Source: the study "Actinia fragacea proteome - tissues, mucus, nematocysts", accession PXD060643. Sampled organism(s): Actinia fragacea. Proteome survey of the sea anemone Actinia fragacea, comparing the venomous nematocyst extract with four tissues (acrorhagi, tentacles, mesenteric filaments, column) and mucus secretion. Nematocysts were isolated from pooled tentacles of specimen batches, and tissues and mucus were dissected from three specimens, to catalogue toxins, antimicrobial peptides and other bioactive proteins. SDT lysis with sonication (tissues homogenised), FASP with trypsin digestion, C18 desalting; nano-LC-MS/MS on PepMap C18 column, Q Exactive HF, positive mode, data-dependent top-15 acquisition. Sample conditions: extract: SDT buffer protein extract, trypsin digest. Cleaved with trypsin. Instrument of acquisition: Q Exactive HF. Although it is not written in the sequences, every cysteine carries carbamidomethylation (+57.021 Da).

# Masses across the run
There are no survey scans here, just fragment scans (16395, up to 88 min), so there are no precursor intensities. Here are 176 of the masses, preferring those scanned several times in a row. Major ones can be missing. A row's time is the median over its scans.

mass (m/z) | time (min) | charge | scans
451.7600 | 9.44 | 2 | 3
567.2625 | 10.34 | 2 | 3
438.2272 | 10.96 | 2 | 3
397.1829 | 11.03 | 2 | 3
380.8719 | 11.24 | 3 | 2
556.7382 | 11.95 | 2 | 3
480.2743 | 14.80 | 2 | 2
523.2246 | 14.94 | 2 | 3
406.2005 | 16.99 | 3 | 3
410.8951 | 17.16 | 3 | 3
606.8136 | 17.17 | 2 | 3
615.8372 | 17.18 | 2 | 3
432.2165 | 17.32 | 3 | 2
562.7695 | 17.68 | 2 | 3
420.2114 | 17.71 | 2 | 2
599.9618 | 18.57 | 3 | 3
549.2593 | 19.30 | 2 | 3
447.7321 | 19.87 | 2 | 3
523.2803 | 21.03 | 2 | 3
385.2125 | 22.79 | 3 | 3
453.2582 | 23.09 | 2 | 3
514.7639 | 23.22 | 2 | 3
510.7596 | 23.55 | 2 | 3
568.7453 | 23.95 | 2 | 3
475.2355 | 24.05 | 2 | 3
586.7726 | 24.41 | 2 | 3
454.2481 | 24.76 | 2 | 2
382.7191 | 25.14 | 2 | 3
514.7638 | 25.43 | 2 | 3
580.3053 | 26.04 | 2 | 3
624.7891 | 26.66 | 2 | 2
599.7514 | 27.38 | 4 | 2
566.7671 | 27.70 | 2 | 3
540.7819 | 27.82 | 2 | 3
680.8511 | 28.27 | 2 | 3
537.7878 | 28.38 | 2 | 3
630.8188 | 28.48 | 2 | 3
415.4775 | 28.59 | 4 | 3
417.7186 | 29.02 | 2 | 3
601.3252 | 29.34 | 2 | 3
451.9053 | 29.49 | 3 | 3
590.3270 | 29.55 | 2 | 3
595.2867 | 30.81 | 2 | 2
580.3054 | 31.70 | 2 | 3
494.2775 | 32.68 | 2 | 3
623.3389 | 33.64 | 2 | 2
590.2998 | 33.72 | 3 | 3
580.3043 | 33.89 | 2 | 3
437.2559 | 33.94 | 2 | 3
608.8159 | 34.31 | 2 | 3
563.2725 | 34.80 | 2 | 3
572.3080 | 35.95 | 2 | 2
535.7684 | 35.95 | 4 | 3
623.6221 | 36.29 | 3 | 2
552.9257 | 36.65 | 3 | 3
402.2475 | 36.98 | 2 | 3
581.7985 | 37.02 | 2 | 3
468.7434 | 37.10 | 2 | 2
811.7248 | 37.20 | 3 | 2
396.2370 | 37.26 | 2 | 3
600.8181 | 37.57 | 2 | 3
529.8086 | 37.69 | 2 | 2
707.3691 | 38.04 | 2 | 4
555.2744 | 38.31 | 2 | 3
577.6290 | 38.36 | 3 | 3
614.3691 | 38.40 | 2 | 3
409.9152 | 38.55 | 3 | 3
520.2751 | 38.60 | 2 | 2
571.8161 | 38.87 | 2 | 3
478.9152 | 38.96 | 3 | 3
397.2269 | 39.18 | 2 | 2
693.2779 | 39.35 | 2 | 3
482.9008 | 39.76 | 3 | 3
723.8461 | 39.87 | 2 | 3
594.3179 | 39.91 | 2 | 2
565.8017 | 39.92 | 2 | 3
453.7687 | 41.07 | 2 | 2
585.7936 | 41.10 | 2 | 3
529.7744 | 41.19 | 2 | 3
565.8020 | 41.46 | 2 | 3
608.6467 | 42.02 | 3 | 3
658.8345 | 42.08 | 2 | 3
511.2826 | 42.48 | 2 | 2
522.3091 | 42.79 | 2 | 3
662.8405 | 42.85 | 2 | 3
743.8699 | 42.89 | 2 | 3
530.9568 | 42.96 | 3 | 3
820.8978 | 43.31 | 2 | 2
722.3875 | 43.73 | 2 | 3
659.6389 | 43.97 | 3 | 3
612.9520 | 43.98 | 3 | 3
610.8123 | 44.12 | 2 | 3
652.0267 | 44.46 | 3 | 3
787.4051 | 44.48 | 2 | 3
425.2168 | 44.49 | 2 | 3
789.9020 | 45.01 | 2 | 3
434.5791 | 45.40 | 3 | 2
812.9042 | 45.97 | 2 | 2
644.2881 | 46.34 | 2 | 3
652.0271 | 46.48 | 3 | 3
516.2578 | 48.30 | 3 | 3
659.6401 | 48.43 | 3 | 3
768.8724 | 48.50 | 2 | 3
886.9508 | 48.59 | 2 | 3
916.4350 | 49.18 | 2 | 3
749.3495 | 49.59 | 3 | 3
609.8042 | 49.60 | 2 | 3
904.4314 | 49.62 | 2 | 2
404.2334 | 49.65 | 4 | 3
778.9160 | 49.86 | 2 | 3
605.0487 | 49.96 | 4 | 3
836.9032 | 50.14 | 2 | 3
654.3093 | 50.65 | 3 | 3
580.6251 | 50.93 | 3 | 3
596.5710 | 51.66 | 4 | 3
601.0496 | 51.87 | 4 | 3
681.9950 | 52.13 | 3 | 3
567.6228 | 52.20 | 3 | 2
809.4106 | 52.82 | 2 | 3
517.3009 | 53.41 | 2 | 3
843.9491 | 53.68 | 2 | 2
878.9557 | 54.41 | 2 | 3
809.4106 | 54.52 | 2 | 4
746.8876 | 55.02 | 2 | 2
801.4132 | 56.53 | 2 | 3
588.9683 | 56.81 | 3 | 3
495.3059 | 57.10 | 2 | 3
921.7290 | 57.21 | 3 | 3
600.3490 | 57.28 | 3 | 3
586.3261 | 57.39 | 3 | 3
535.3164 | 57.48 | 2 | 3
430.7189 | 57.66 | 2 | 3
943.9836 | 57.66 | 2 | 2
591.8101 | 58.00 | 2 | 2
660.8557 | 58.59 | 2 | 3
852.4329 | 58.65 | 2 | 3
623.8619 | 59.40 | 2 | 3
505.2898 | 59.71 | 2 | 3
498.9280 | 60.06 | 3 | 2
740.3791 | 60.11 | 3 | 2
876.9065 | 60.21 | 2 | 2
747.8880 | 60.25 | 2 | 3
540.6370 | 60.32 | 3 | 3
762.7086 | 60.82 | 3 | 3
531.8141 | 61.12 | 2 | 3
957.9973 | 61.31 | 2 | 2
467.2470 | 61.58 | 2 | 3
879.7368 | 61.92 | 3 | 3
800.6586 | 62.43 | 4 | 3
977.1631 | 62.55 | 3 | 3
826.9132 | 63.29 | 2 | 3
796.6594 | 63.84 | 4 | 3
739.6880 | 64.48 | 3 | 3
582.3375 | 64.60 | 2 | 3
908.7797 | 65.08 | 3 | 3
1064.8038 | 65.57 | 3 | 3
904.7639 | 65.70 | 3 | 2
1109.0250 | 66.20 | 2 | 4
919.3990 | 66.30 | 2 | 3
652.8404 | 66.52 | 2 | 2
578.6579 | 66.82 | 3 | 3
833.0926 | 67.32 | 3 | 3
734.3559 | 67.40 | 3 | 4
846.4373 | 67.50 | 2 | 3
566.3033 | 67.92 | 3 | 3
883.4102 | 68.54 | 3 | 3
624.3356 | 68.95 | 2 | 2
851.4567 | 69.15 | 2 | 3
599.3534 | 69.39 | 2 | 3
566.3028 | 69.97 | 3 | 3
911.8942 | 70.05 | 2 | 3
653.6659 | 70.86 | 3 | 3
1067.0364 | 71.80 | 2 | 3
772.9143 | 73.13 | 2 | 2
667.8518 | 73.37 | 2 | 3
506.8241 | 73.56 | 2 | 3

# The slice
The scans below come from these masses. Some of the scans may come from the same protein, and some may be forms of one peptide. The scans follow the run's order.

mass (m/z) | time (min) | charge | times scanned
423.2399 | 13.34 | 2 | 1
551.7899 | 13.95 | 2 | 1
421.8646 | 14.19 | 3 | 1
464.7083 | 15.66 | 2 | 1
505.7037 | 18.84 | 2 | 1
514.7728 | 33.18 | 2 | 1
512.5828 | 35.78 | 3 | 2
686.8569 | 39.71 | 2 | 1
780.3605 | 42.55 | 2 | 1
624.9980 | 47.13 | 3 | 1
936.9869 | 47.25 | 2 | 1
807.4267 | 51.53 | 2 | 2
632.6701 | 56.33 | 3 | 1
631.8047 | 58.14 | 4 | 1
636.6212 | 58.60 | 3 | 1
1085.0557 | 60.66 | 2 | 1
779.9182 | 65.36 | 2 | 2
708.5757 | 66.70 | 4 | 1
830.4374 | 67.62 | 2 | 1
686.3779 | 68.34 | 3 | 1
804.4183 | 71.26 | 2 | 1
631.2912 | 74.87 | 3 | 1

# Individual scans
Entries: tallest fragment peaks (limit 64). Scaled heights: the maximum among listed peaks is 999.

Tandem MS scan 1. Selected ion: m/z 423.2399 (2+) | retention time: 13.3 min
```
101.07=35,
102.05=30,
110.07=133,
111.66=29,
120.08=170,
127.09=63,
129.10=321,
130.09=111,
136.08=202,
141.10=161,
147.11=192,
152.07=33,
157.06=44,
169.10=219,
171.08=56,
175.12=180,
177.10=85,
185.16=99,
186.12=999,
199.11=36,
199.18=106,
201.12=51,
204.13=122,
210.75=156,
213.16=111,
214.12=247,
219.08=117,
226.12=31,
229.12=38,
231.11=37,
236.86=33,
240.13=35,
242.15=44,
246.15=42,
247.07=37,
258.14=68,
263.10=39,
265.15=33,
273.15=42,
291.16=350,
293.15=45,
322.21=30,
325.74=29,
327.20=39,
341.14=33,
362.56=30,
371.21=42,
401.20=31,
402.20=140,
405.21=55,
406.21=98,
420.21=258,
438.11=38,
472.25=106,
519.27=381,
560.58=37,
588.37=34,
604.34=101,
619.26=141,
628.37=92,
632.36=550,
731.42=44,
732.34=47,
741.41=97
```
Peptide matches: {"NVIVESGK": "99%"}
From: Talin-2-like (LOC116304195, A0A6P8IU60, Actinia tenebrosa)
Explained peaks:
102.05	imm(E)
129.10	y1-H2O
130.09	y1-NH3
147.11	y1
185.16	int. VI-CO
186.12	a2
201.12	int. VE-CO
204.13	y2
213.16	int. VI
214.12	b2
229.12	int. VE
273.15	y3-H2O
291.16	y3
327.20	b3
402.20	y4-H2O
420.21	y4
519.27	y5
632.36	y6
731.42	y7

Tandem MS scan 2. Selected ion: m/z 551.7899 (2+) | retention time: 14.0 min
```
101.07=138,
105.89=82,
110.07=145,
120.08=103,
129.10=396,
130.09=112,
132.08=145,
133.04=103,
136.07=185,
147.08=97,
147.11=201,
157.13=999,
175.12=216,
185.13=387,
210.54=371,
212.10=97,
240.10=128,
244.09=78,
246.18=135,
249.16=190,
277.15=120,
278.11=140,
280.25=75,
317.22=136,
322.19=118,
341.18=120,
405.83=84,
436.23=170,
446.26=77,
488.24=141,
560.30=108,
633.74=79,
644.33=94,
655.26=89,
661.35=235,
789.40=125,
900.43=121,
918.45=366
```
Peptide matches: {"ALEQTNEAVK": "99%"}
From: Talin-2-like (LOC116304195, A0A6P8IU60, Actinia tenebrosa)
Explained peaks:
101.07	imm(Q)
129.10	y1-H2O
130.09	y1-NH3
147.11	y1
157.13	a2
185.13	b2
244.09	int. NE
246.18	y2
317.22	y3
446.26	y4
560.30	y5
644.33	y6-NH3
661.35	y6
789.40	y7
900.43	y8-H2O
918.45	y8

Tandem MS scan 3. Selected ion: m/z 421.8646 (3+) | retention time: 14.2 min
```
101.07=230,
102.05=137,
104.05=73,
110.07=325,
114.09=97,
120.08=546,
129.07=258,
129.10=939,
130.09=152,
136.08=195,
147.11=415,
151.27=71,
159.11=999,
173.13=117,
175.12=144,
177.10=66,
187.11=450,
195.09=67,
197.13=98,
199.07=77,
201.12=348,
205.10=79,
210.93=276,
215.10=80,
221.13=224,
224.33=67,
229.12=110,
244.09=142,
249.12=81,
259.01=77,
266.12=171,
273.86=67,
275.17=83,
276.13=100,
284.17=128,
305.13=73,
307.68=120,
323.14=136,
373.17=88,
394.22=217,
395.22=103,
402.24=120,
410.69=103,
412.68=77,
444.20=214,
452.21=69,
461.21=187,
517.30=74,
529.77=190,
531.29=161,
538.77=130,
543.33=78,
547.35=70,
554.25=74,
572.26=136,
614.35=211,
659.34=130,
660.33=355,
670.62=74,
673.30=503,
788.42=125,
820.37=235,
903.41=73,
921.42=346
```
Peptide matches: {"AGDVTFTQCHK": "99%"}
From: Serine-arginine protein 55-like (LOC116306158, A0A6P8IXE9, Actinia tenebrosa)
Explained peaks:
101.07	a2
110.07	imm(H)
120.08	imm(F)
129.07	b2
129.10	y1-H2O
130.09	y1-NH3
147.11	y1
244.09	b3
284.17	y2
373.17	int. GDVT
410.69	y6 2+
452.21	y7-H2O 2+
461.21	y7 2+
554.25	y4-H2O
572.26	y4
673.30	y5
903.41	y7-H2O
921.42	y7

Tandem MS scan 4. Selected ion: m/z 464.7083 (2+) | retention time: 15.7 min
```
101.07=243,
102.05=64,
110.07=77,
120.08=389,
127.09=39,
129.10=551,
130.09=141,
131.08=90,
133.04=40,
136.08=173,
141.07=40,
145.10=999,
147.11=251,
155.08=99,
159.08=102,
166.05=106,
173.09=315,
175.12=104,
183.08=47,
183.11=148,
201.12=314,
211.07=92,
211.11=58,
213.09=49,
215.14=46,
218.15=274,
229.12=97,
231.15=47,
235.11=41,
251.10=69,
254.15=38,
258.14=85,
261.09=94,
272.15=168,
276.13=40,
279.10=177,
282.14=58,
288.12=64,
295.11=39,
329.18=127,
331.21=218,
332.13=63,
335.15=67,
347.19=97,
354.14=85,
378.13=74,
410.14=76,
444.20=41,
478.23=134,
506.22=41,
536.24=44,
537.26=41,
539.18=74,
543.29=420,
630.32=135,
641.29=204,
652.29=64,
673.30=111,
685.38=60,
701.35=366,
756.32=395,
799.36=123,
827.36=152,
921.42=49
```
Peptide matches: {"TADYMEAK": "99%"}
From: ZP domain-containing protein-like (LOC116301744, A0A6P8IIX3, Actinia tenebrosa)
Explained peaks:
102.05	imm(E)
129.10	y1-H2O
130.09	y1-NH3
136.08	imm(Y)
145.10	a2
147.11	y1
155.08	b2-H2O
173.09	b2
201.12	y2-NH3
218.15	y2
251.10	int. DY-CO
261.09	int. ME
279.10	int. DY
288.12	b3
295.11	int. YM
329.18	y3-H2O
332.13	int. MEA
347.19	y3
410.14	int. DYM
478.23	y4
539.18	int. DYME
641.29	y5
756.32	y6
827.36	y7

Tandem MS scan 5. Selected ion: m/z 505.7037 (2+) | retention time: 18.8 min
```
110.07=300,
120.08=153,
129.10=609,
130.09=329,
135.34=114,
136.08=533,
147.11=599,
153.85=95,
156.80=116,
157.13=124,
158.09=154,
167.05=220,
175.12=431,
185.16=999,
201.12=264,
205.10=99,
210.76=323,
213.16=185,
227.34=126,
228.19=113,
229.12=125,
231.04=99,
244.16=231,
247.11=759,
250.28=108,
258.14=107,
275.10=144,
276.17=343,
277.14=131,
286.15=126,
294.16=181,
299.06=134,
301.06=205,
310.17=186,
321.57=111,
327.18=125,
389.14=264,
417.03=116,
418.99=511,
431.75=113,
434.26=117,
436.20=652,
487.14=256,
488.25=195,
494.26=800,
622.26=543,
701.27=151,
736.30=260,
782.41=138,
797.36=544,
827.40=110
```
Peptide matches: {"(-17.03)-QYNDACTR": "99%"}
From: Tropomyosin-like (LOC116303629, A0A6P8IPS3, Actinia tenebrosa)
Explained peaks:
136.08	imm(Y)
158.09	y1-NH3
175.12	y1
247.11	a2
275.10	b2
276.17	y2
389.14	b3
436.20	y3
487.14	b4-NH3
622.26	y5
736.30	y6

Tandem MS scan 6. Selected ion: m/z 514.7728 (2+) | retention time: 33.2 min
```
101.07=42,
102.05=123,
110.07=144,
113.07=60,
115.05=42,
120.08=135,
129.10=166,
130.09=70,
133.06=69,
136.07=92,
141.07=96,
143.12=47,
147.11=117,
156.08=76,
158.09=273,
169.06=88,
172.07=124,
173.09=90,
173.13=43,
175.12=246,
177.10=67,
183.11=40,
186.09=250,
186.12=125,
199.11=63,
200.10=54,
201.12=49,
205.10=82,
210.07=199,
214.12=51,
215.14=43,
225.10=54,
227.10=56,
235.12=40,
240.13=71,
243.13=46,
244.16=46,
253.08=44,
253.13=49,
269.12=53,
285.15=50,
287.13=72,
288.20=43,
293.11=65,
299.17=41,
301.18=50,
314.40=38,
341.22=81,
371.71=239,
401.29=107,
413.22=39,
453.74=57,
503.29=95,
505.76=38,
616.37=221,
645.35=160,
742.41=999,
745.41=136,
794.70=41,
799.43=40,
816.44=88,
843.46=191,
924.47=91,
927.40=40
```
Peptide matches: {"NATPEDLIR": "99%"}
From: Talin-2-like (LOC116304195, A0A6P8IU60, Actinia tenebrosa)
Explained peaks:
102.05	imm(E)
158.09	a2
169.06	b2-NH3
173.09	int. AT
175.12	y1
186.09	b2
199.11	int. TP
227.10	int. PE
269.12	b3-H2O
287.13	b3
288.20	y2
371.71	y6 2+
401.29	y3
413.22	y7-H2O 2+
645.35	y5
742.41	y6
843.46	y7

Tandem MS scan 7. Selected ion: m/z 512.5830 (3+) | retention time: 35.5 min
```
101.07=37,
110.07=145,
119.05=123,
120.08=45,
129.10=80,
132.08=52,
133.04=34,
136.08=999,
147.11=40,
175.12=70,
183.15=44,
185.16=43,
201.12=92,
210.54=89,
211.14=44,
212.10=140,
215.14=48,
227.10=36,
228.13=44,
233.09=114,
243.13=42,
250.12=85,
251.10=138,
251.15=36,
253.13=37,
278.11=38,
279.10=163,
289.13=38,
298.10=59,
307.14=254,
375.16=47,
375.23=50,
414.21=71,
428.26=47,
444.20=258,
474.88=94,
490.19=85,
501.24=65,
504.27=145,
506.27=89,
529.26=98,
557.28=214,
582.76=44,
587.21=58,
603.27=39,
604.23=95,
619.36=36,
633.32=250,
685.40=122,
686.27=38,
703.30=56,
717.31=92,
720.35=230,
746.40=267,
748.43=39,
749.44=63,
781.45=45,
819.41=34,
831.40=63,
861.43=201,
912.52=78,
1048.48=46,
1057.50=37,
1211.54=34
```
Peptide matches: {"LPNYDNVYLHCK": "99%"}
From: ZP domain-containing protein-like (LOC116301744, A0A6P8IIX3, Actinia tenebrosa)
Explained peaks:
110.07	imm(H)
129.10	y1-H2O
133.04	imm(C(cam))
136.08	imm(Y)
147.11	y1
183.15	a2
211.14	b2
289.13	y2-H2O
307.14	y2
375.16	int. PNY
414.21	int. YLH
444.20	y3
474.88	y11 3+
490.19	int. PNYD
557.28	y4
603.27	b5
604.23	int. PNYDN
703.30	y11-NH3 2+
717.31	b6
720.35	y5
819.41	y6
1048.48	y8
1211.54	y9

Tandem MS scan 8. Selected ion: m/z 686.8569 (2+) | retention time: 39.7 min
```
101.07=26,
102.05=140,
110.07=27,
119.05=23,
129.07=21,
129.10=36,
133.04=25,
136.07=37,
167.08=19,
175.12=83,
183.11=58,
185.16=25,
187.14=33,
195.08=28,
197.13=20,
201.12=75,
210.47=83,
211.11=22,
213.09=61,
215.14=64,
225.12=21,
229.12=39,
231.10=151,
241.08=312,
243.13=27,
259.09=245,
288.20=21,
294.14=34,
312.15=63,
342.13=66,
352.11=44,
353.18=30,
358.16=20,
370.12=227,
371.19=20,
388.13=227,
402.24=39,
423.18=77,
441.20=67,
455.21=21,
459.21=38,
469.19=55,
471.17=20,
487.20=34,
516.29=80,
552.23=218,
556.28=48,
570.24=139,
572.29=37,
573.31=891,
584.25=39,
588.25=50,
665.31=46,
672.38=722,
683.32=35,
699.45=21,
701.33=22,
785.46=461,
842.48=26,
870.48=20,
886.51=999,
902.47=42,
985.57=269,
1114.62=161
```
Peptide matches: {"EEEVTLVGNNLR": "99%"}
From: Tropomyosin-like (LOC116303629, A0A6P8IPS3, Actinia tenebrosa)
Explained peaks:
102.05	a1
175.12	y1
183.11	int. VT-H2O
187.14	int. TL-CO
197.13	int. TL-H2O
201.12	int. VT
211.11	int. EV-H2O
215.14	int. TL
229.12	int. EV
231.10	a2
241.08	b2-H2O
259.09	b2
288.20	y2
358.16	int. EEV
370.12	b3-H2O
388.13	b3
402.24	y3
459.21	a4
469.19	b4-H2O
487.20	b4
516.29	y4
556.28	y5-NH3
570.24	b5-H2O
573.31	y5
588.25	b5
672.38	y6
683.32	b6-H2O
701.33	b6
785.46	y7
886.51	y8
985.57	y9
1114.62	y10

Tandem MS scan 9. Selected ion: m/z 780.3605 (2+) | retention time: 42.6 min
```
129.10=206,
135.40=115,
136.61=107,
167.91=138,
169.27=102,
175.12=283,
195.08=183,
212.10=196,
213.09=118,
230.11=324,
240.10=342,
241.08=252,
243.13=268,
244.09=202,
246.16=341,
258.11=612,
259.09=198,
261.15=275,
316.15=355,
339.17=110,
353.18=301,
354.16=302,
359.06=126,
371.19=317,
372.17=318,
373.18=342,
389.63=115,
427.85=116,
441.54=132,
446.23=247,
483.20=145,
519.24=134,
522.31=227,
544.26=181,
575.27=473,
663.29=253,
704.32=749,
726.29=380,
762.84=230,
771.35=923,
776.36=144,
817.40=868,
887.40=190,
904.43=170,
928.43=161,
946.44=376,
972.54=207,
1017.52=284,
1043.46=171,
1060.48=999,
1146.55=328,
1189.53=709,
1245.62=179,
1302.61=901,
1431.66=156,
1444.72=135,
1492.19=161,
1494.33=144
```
Peptide matches: {"QELENELEEAEAR": "99%"}
From: Tropomyosin-like (LOC116303629, A0A6P8IPS3, Actinia tenebrosa)
Explained peaks:
175.12	y1
230.11	a2
240.10	b2-H2O
241.08	b2-NH3
243.13	int. EL
244.09	int. EN
246.16	y2
258.11	b2
259.09	int. EE
353.18	b3-H2O
354.16	b3-NH3
371.19	b3
372.17	int. ELE
446.23	y4
483.20	b4-NH3
575.27	y5
704.32	y6
726.29	b6-NH3
771.35	p-H2O 2+
817.40	y7
928.43	y8-H2O
946.44	y8
1043.46	y9-NH3
1060.48	y9
1189.53	y10
1302.61	y11
1431.66	y12

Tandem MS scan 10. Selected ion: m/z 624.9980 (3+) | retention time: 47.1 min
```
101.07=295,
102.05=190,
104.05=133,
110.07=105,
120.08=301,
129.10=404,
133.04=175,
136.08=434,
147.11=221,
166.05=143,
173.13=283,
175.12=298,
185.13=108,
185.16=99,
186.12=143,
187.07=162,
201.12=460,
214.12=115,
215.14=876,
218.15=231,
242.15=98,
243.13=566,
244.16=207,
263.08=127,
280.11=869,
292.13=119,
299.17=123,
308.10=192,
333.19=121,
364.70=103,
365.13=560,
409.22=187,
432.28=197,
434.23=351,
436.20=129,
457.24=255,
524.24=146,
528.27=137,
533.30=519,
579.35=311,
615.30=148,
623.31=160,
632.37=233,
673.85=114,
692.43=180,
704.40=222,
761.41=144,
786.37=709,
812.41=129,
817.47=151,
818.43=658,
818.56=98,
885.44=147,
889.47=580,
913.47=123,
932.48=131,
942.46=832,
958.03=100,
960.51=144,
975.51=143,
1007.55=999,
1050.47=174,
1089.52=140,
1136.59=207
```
Peptide matches: {"VSQTGAALNAAAGEVVTASR": "99%"}
From: Talin-2-like (LOC116304195, A0A6P8IU60, Actinia tenebrosa)
Explained peaks:
101.07	imm(Q)
102.05	imm(E)
175.12	y1
333.19	y3
434.23	y4
533.30	y5
615.30	b7
632.37	y6
761.41	y7
818.43	y8
889.47	y9
913.47	b10
960.51	y10

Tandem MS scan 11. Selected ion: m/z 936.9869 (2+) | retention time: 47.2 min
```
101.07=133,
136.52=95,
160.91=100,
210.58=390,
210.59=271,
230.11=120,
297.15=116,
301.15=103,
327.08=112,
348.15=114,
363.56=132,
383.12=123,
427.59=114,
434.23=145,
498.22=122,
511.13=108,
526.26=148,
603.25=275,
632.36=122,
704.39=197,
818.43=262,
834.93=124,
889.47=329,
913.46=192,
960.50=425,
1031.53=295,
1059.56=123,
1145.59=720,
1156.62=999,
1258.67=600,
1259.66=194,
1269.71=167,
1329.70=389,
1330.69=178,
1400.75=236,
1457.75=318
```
Same neutral mass as scan 10, at another charge and at about the same time. Recurring here: that scan's b10, y4, y6, y8, y9 and y10.
Peptide matches: {"VSQTGAALNAAAGEVVTASR": "90%"}
From: Talin-2-like (LOC116304195, A0A6P8IU60, Actinia tenebrosa)
Explained peaks:
101.07	imm(Q)
230.11	int. QT
297.15	b3-H2O
301.15	int. TGAA
434.23	y4
526.26	b6-H2O
632.36	y6
818.43	y8
834.93	y18-H2O 2+
889.47	y9
913.46	b10
960.50	y10
1031.53	y11
1145.59	y12
1258.67	y13
1329.70	y14
1400.75	y15
1457.75	y16

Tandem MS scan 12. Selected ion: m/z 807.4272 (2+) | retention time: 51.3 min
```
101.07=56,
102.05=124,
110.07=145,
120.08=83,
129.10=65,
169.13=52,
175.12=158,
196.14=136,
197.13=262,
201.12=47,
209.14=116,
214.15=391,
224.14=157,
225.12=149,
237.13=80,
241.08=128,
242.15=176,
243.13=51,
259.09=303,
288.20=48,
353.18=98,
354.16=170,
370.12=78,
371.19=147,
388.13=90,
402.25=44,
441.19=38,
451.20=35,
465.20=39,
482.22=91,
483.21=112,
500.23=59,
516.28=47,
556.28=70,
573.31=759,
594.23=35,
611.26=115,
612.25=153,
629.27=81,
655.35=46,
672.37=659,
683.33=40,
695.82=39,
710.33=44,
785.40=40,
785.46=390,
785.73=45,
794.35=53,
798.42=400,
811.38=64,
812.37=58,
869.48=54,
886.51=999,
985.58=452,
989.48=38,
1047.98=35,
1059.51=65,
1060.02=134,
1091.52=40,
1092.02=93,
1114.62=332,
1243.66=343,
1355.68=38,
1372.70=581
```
Compared with scan 8, this peptide measures about 241.14 Da heavier. Recurring here: scan 8's y3, y4, y5, y6, y7, y8, y9 and y10. Shifted by that mass: that scan's b2 to 500.23 (b4 here), b3 to 629.27 (b5 here).
Peptide matches: {"QLEEEVTLVGNNLR": "99%"}
From: Tropomyosin-like (LOC116303629, A0A6P8IPS3, Actinia tenebrosa)
Explained peaks:
101.07	a1
102.05	imm(E)
175.12	y1
201.12	int. VT
214.15	a2
224.14	b2-H2O
225.12	b2-NH3
241.08	int. EE-H2O
242.15	b2
243.13	int. LE
259.09	int. EE
288.20	y2
353.18	b3-H2O
354.16	b3-NH3
370.12	int. EEE-H2O
371.19	b3
388.13	int. EEE
402.25	y3
482.22	b4-H2O
483.21	b4-NH3
500.23	b4
516.28	y4
556.28	y5-NH3
573.31	y5
611.26	b5-H2O
612.25	b5-NH3
629.27	b5
655.35	y6-NH3
672.37	y6
710.33	b6-H2O
785.46	y7
798.42	p-H2O 2+
811.38	b7-H2O
812.37	b7-NH3
869.48	y8-NH3
886.51	y8
985.58	y9
1114.62	y10
1243.66	y11
1355.68	y12-NH3
1372.70	y12

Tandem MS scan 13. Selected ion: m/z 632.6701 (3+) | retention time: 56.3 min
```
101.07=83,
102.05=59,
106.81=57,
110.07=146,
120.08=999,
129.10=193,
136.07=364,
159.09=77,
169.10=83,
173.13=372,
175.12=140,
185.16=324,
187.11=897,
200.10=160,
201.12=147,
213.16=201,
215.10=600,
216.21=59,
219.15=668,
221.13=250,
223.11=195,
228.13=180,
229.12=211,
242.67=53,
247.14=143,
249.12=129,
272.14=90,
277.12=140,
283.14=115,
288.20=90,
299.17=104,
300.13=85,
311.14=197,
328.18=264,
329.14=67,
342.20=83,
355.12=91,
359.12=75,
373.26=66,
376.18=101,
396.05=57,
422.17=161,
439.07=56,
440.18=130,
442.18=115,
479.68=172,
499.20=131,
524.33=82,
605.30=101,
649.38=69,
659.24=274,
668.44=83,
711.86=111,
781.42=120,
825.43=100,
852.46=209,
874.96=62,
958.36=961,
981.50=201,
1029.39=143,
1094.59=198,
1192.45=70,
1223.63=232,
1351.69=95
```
Peptide matches: {"FVGGIAQELEAQEHVLR": "99%"}
From: Talin-2-like (LOC116304195, A0A6P8IU60, Actinia tenebrosa)
Explained peaks:
101.07	imm(Q)
102.05	imm(E)
110.07	imm(H)
120.08	imm(F)
175.12	y1
219.15	a2
228.13	int. GGI
247.14	b2
288.20	y2
299.17	int. GGIA
329.14	int. AQE
524.33	y4
711.86	y12 2+
781.42	y6
825.43	y15 2+
852.46	y7
874.96	y16 2+
981.50	y8
1094.59	y9
1223.63	y10
1351.69	y11

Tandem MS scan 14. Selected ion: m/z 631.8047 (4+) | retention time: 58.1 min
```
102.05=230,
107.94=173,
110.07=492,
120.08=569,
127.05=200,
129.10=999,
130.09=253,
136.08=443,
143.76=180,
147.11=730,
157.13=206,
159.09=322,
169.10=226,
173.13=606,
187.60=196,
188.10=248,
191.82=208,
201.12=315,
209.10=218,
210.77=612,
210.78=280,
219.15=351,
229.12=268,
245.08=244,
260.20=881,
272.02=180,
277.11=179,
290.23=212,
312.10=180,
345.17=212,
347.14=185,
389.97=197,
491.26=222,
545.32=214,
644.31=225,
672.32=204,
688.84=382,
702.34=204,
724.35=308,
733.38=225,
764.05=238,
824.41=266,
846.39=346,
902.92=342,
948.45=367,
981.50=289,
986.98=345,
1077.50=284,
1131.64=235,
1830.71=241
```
Peptide matches: {"NTQAHPAIDEAAENMKDAIEDLK": "90%"}
From: Talin-2-like (LOC116304195, A0A6P8IU60, Actinia tenebrosa)
Explained peaks:
102.05	imm(E)
110.07	imm(H)
129.10	y1-H2O
130.09	y1-NH3
147.11	y1
188.10	a2
260.20	y2
644.31	y11-H2O 2+
688.84	y12 2+
702.34	b7-H2O
724.35	y13 2+
846.39	y15 2+
902.92	y16 2+
948.45	b9
986.98	y18 2+
1077.50	b10

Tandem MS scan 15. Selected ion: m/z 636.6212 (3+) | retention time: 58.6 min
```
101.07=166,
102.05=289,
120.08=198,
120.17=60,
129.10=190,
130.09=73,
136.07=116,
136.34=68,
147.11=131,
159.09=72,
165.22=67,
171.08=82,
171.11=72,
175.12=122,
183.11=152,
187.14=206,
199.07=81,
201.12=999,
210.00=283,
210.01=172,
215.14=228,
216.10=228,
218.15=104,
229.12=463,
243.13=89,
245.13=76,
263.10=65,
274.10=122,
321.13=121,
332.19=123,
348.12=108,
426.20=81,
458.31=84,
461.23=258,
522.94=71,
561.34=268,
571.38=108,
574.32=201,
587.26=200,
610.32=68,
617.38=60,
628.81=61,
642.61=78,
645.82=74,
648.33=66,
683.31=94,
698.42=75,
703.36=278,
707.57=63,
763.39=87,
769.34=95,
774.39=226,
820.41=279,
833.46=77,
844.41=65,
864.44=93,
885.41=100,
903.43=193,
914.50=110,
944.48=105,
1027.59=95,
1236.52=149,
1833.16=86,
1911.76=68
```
Peptide matches: {"DLESQVDAM(+15.99)EAELENAK": "99%"}
From: Tropomyosin-like (LOC116303629, A0A6P8IPS3, Actinia tenebrosa)
Explained peaks:
101.07	imm(Q)
102.05	imm(E)
129.10	y1-H2O
130.09	y1-NH3
147.11	y1
201.12	a2
218.15	y2
229.12	b2
332.19	y3
348.12	int. AM(+15.99)E
461.23	y4
574.32	y5
703.36	y6
769.34	b7-H2O
774.39	y7
885.41	y8-H2O
903.43	y8
1236.52	y11

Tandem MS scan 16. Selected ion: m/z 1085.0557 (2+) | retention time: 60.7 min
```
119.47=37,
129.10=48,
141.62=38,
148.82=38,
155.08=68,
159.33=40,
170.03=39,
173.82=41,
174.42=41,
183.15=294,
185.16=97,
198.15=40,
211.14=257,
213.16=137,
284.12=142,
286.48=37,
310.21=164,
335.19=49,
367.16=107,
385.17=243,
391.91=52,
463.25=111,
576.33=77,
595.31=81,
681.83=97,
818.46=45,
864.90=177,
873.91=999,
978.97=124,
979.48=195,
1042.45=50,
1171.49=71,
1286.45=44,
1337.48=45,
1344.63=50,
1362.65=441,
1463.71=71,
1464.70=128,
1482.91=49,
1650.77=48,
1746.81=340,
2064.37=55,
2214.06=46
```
Peptide matches: {"LVPLPGETPESCALELGATSK": "90%"}
From: Talin-2-like (LOC116304195, A0A6P8IU60, Actinia tenebrosa)
Explained peaks:
129.10	y1-H2O
155.08	int. PG
183.15	int. PL-CO
185.16	a2
211.14	int. PL
213.16	b2
284.12	int. PGE
310.21	b3
335.19	y3
385.17	int. PGET
463.25	y5
576.33	y6
595.31	int. PLPGET
681.83	y13 2+
818.46	y8
864.90	y17-H2O 2+
873.91	y17 2+
978.97	y19 2+
1344.63	y13-H2O
1362.65	y13
1463.71	y14
1746.81	y17

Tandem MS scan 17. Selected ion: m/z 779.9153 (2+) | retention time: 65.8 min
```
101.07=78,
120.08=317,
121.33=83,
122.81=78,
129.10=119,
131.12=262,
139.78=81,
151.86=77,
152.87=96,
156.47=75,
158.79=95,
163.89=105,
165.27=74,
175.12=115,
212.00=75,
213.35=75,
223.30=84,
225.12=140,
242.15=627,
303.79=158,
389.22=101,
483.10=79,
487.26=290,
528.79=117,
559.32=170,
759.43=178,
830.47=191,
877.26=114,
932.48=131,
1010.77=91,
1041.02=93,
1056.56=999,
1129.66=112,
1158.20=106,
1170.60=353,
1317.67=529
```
Peptide matches: {"LQFNPEATVAEALR": "99%"}
From: Talin-2-like (LOC116304195, A0A6P8IU60, Actinia tenebrosa)
Explained peaks:
101.07	imm(Q)
120.08	imm(F)
175.12	y1
225.12	b2-NH3
242.15	b2
389.22	b3
528.79	y10 2+
559.32	y5
759.43	y7
830.47	y8
1056.56	y10
1170.60	y11
1317.67	y12

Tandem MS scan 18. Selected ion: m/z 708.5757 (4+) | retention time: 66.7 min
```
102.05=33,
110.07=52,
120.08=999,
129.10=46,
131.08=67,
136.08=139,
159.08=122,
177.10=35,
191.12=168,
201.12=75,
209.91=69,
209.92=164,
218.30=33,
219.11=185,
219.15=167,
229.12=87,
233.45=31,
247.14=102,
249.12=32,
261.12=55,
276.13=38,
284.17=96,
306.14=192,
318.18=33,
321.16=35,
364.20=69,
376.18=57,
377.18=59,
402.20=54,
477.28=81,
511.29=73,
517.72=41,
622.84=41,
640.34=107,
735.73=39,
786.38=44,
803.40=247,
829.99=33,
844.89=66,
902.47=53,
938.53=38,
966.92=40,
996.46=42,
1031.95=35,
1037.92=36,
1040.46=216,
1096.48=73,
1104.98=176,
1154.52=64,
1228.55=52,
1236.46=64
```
Peptide matches: {"TGFAFVEFEDERDAEDAVYELNHK": "99%"}
From: Serine-arginine protein 55-like (LOC116306158, A0A6P8IXE9, Actinia tenebrosa)
Explained peaks:
102.05	imm(E)
110.07	imm(H)
120.08	imm(F)
129.10	y1-H2O
131.08	a2
136.08	imm(Y)
159.08	b2
191.12	int. FA-CO
201.12	int. VE-CO
219.11	int. FA
219.15	int. FV-CO
229.12	int. VE
247.14	int. FV
276.13	int. GFA
284.17	y2
306.14	b3
318.18	int. AFV
376.18	int. FVE
377.18	b4
402.20	y6 2+
511.29	y4
640.34	y5
786.38	y6-NH3
803.40	y6
844.89	y14 2+
902.47	y7
966.92	y16 2+
1031.95	y17-NH3 2+
1040.46	y17 2+
1096.48	b19 2+
1104.98	y18 2+
1154.52	y19 2+

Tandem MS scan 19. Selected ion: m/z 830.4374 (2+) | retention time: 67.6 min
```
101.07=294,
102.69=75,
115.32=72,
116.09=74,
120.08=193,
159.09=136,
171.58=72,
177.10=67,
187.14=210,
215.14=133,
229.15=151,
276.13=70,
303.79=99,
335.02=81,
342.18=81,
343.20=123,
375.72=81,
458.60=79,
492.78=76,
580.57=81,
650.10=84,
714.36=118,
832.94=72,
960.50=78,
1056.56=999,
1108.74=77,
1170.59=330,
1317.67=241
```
Compared with scan 17, the neutral mass is about 101.04 Da heavier. Recurring here: that scan's y10, y11 and y12. Shifted by that mass: that scan's b2 to 343.20 (b3 here).
Peptide matches: {"TLQFNPEATVAEALR": "90%"}
From: Talin-2-like (LOC116304195, A0A6P8IU60, Actinia tenebrosa)
Explained peaks:
101.07	imm(Q)
120.08	imm(F)
187.14	a2
215.14	b2
276.13	int. QF
343.20	b3
714.36	y13-H2O 2+
1056.56	y10
1170.59	y11
1317.67	y12

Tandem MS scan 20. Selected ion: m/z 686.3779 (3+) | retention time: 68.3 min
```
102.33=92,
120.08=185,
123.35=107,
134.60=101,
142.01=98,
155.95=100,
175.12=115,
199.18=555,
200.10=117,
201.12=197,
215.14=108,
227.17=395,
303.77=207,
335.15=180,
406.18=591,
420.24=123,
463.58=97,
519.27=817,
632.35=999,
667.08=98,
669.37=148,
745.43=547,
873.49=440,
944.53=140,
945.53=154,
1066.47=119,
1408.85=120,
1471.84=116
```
Peptide matches: {"LIAGANQVASSTAQLLLACR": "90%"}
From: Talin-2-like (LOC116304195, A0A6P8IU60, Actinia tenebrosa)
Explained peaks:
175.12	y1
199.18	a2
200.10	int. AQ
227.17	b2
335.15	y2
406.18	y3
519.27	y4
632.35	y5
745.43	y6
873.49	y7
944.53	y8
945.53	y8 M+1

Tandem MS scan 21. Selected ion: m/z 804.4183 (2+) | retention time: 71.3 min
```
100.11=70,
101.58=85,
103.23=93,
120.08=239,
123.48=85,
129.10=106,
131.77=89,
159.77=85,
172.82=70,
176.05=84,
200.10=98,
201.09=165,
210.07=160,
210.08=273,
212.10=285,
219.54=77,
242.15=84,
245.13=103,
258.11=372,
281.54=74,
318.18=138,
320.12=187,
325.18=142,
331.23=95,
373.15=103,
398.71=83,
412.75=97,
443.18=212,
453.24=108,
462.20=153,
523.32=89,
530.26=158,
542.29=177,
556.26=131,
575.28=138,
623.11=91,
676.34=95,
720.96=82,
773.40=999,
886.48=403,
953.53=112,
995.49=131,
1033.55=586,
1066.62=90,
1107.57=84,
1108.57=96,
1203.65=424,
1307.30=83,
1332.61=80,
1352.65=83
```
Peptide matches: {"AADFGLFLPSEELAK": "99%"}
From: Talin-2-like (LOC116304195, A0A6P8IU60, Actinia tenebrosa)
Explained peaks:
120.08	imm(F)
129.10	y1-H2O
258.11	b3
318.18	int. FGL
320.12	int. DFG
331.23	y3
443.18	int. PSEE
462.20	b5
556.26	int. PSEEL
575.28	b6
676.34	y6
773.40	y7
886.48	y8
1033.55	y9
1203.65	y11

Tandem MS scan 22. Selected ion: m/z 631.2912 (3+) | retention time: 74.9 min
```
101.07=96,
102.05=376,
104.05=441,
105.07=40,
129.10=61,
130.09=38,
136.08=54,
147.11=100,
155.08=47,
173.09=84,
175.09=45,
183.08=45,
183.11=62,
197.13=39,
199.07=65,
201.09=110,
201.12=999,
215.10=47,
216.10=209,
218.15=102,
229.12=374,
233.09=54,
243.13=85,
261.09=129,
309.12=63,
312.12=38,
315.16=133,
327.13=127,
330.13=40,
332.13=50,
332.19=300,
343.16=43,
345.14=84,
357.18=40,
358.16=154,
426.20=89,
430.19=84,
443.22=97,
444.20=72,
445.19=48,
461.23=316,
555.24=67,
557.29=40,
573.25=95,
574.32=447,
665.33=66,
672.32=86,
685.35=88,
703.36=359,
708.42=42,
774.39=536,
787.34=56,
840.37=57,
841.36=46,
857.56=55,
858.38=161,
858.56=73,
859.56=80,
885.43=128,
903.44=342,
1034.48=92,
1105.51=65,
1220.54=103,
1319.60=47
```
Relative to scan 15, this peptide measures about 15.99 Da lighter. Recurring here: scan 15's y1, y2, y3, y4, y5, y6, y7 and y8. Moved by the same mass: scan 15's y11 to 1220.54.
Peptide matches: {"DLESQVDAMEAELENAK": "99%"}
From: Tropomyosin-like (LOC116303629, A0A6P8IPS3, Actinia tenebrosa)
Explained peaks:
101.07	imm(Q)
102.05	imm(E)
104.05	imm(M)
129.10	y1-H2O
130.09	y1-NH3
147.11	y1
173.09	int. EA-CO
183.08	int. EA-H2O
201.09	int. EA
201.12	a2
215.10	int. VD
216.10	int. SQ
218.15	y2
229.12	b2
233.09	int. ME-CO
243.13	int. LE
261.09	int. ME
312.12	int. EAE-H2O
315.16	y3-NH3
327.13	int. ESQ-H2O
330.13	int. EAE
332.13	int. AME
332.19	y3
343.16	int. QVD
345.14	int. ESQ
357.18	int. LEN
358.16	b3
430.19	int. SQVD
443.22	y4-H2O
444.20	y4-NH3
445.19	b4
461.23	y4
555.24	b5-H2O
557.29	y5-NH3
573.25	b5
574.32	y5
672.32	b6
685.35	y6-H2O
703.36	y6
774.39	y7
787.34	b7
840.37	b8-H2O
841.36	b8-NH3
858.38	b8
885.43	y8-H2O
903.44	y8
1034.48	y9
1105.51	y10
1220.54	y11
1319.60	y12

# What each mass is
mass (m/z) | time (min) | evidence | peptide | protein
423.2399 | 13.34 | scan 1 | NVIVESGK | Talin-2-like (A0A6P8IU60)
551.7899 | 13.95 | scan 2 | ALEQTNEAVK | Talin-2-like (A0A6P8IU60)
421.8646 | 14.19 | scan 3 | AGDVTFTQCHK | Serine-arginine protein 55-like (A0A6P8IXE9)
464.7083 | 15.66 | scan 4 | TADYMEAK | ZP domain-containing protein-like (A0A6P8IIX3)
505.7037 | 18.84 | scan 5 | (-17.03)-QYNDACTR | Tropomyosin-like (A0A6P8IPS3)
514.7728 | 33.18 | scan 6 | NATPEDLIR | Talin-2-like (A0A6P8IU60)
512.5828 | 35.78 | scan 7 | LPNYDNVYLHCK | ZP domain-containing protein-like (A0A6P8IIX3)
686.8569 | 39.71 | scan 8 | EEEVTLVGNNLR | Tropomyosin-like (A0A6P8IPS3)
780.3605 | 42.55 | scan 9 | QELENELEEAEAR | Tropomyosin-like (A0A6P8IPS3)
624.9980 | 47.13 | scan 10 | VSQTGAALNAAAGEVVTASR | Talin-2-like (A0A6P8IU60)
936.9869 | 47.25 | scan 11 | VSQTGAALNAAAGEVVTASR | Talin-2-like (A0A6P8IU60)
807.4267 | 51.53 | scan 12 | QLEEEVTLVGNNLR | Tropomyosin-like (A0A6P8IPS3)
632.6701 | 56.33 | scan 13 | FVGGIAQELEAQEHVLR | Talin-2-like (A0A6P8IU60)
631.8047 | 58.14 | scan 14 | NTQAHPAIDEAAENMKDAIEDLK | Talin-2-like (A0A6P8IU60)
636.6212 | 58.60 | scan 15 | DLESQVDAM(+15.99)EAELENAK | Tropomyosin-like (A0A6P8IPS3)
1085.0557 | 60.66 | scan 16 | LVPLPGETPESCALELGATSK | Talin-2-like (A0A6P8IU60)
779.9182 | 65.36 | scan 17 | LQFNPEATVAEALR | Talin-2-like (A0A6P8IU60)
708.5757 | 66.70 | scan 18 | TGFAFVEFEDERDAEDAVYELNHK | Serine-arginine protein 55-like (A0A6P8IXE9)
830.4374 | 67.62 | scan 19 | TLQFNPEATVAEALR | Talin-2-like (A0A6P8IU60)
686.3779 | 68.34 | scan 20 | LIAGANQVASSTAQLLLACR | Talin-2-like (A0A6P8IU60)
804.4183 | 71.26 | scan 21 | AADFGLFLPSEELAK | Talin-2-like (A0A6P8IU60)
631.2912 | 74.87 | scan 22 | DLESQVDAMEAELENAK | Tropomyosin-like (A0A6P8IPS3)

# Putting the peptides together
- Scans 1, 2, 6, 10, 11, 13, 14, 16, 17, 19, 20 and 21: 11 peptides of Talin-2-like (LOC116304195, A0A6P8IU60, Actinia tenebrosa). These scans cover residues 17-31, 45-59, 1097-1117, 1178-1185, 1263-1282, 1809-1831, 2173-2182, 2197-2205, 2451-2470 and 2520-2536 of its 2562 residues.
- Scans 3 and 18: 2 peptides of Serine-arginine protein 55-like (LOC116306158, A0A6P8IXE9, Actinia tenebrosa). These scans cover residues 40-63 and 135-145 of its 245 residues.
- Scans 4 and 7: 2 peptides of ZP domain-containing protein-like (LOC116301744, A0A6P8IIX3, Actinia tenebrosa). These scans cover residues 46-53 and 260-271 of its 379 residues.
- Scans 5, 8, 9, 12, 15 and 22: 5 peptides of Tropomyosin-like (LOC116303629, A0A6P8IPS3, Actinia tenebrosa). These scans cover residues 105-112, 128-140, 150-163 and 206-222 of its 242 residues.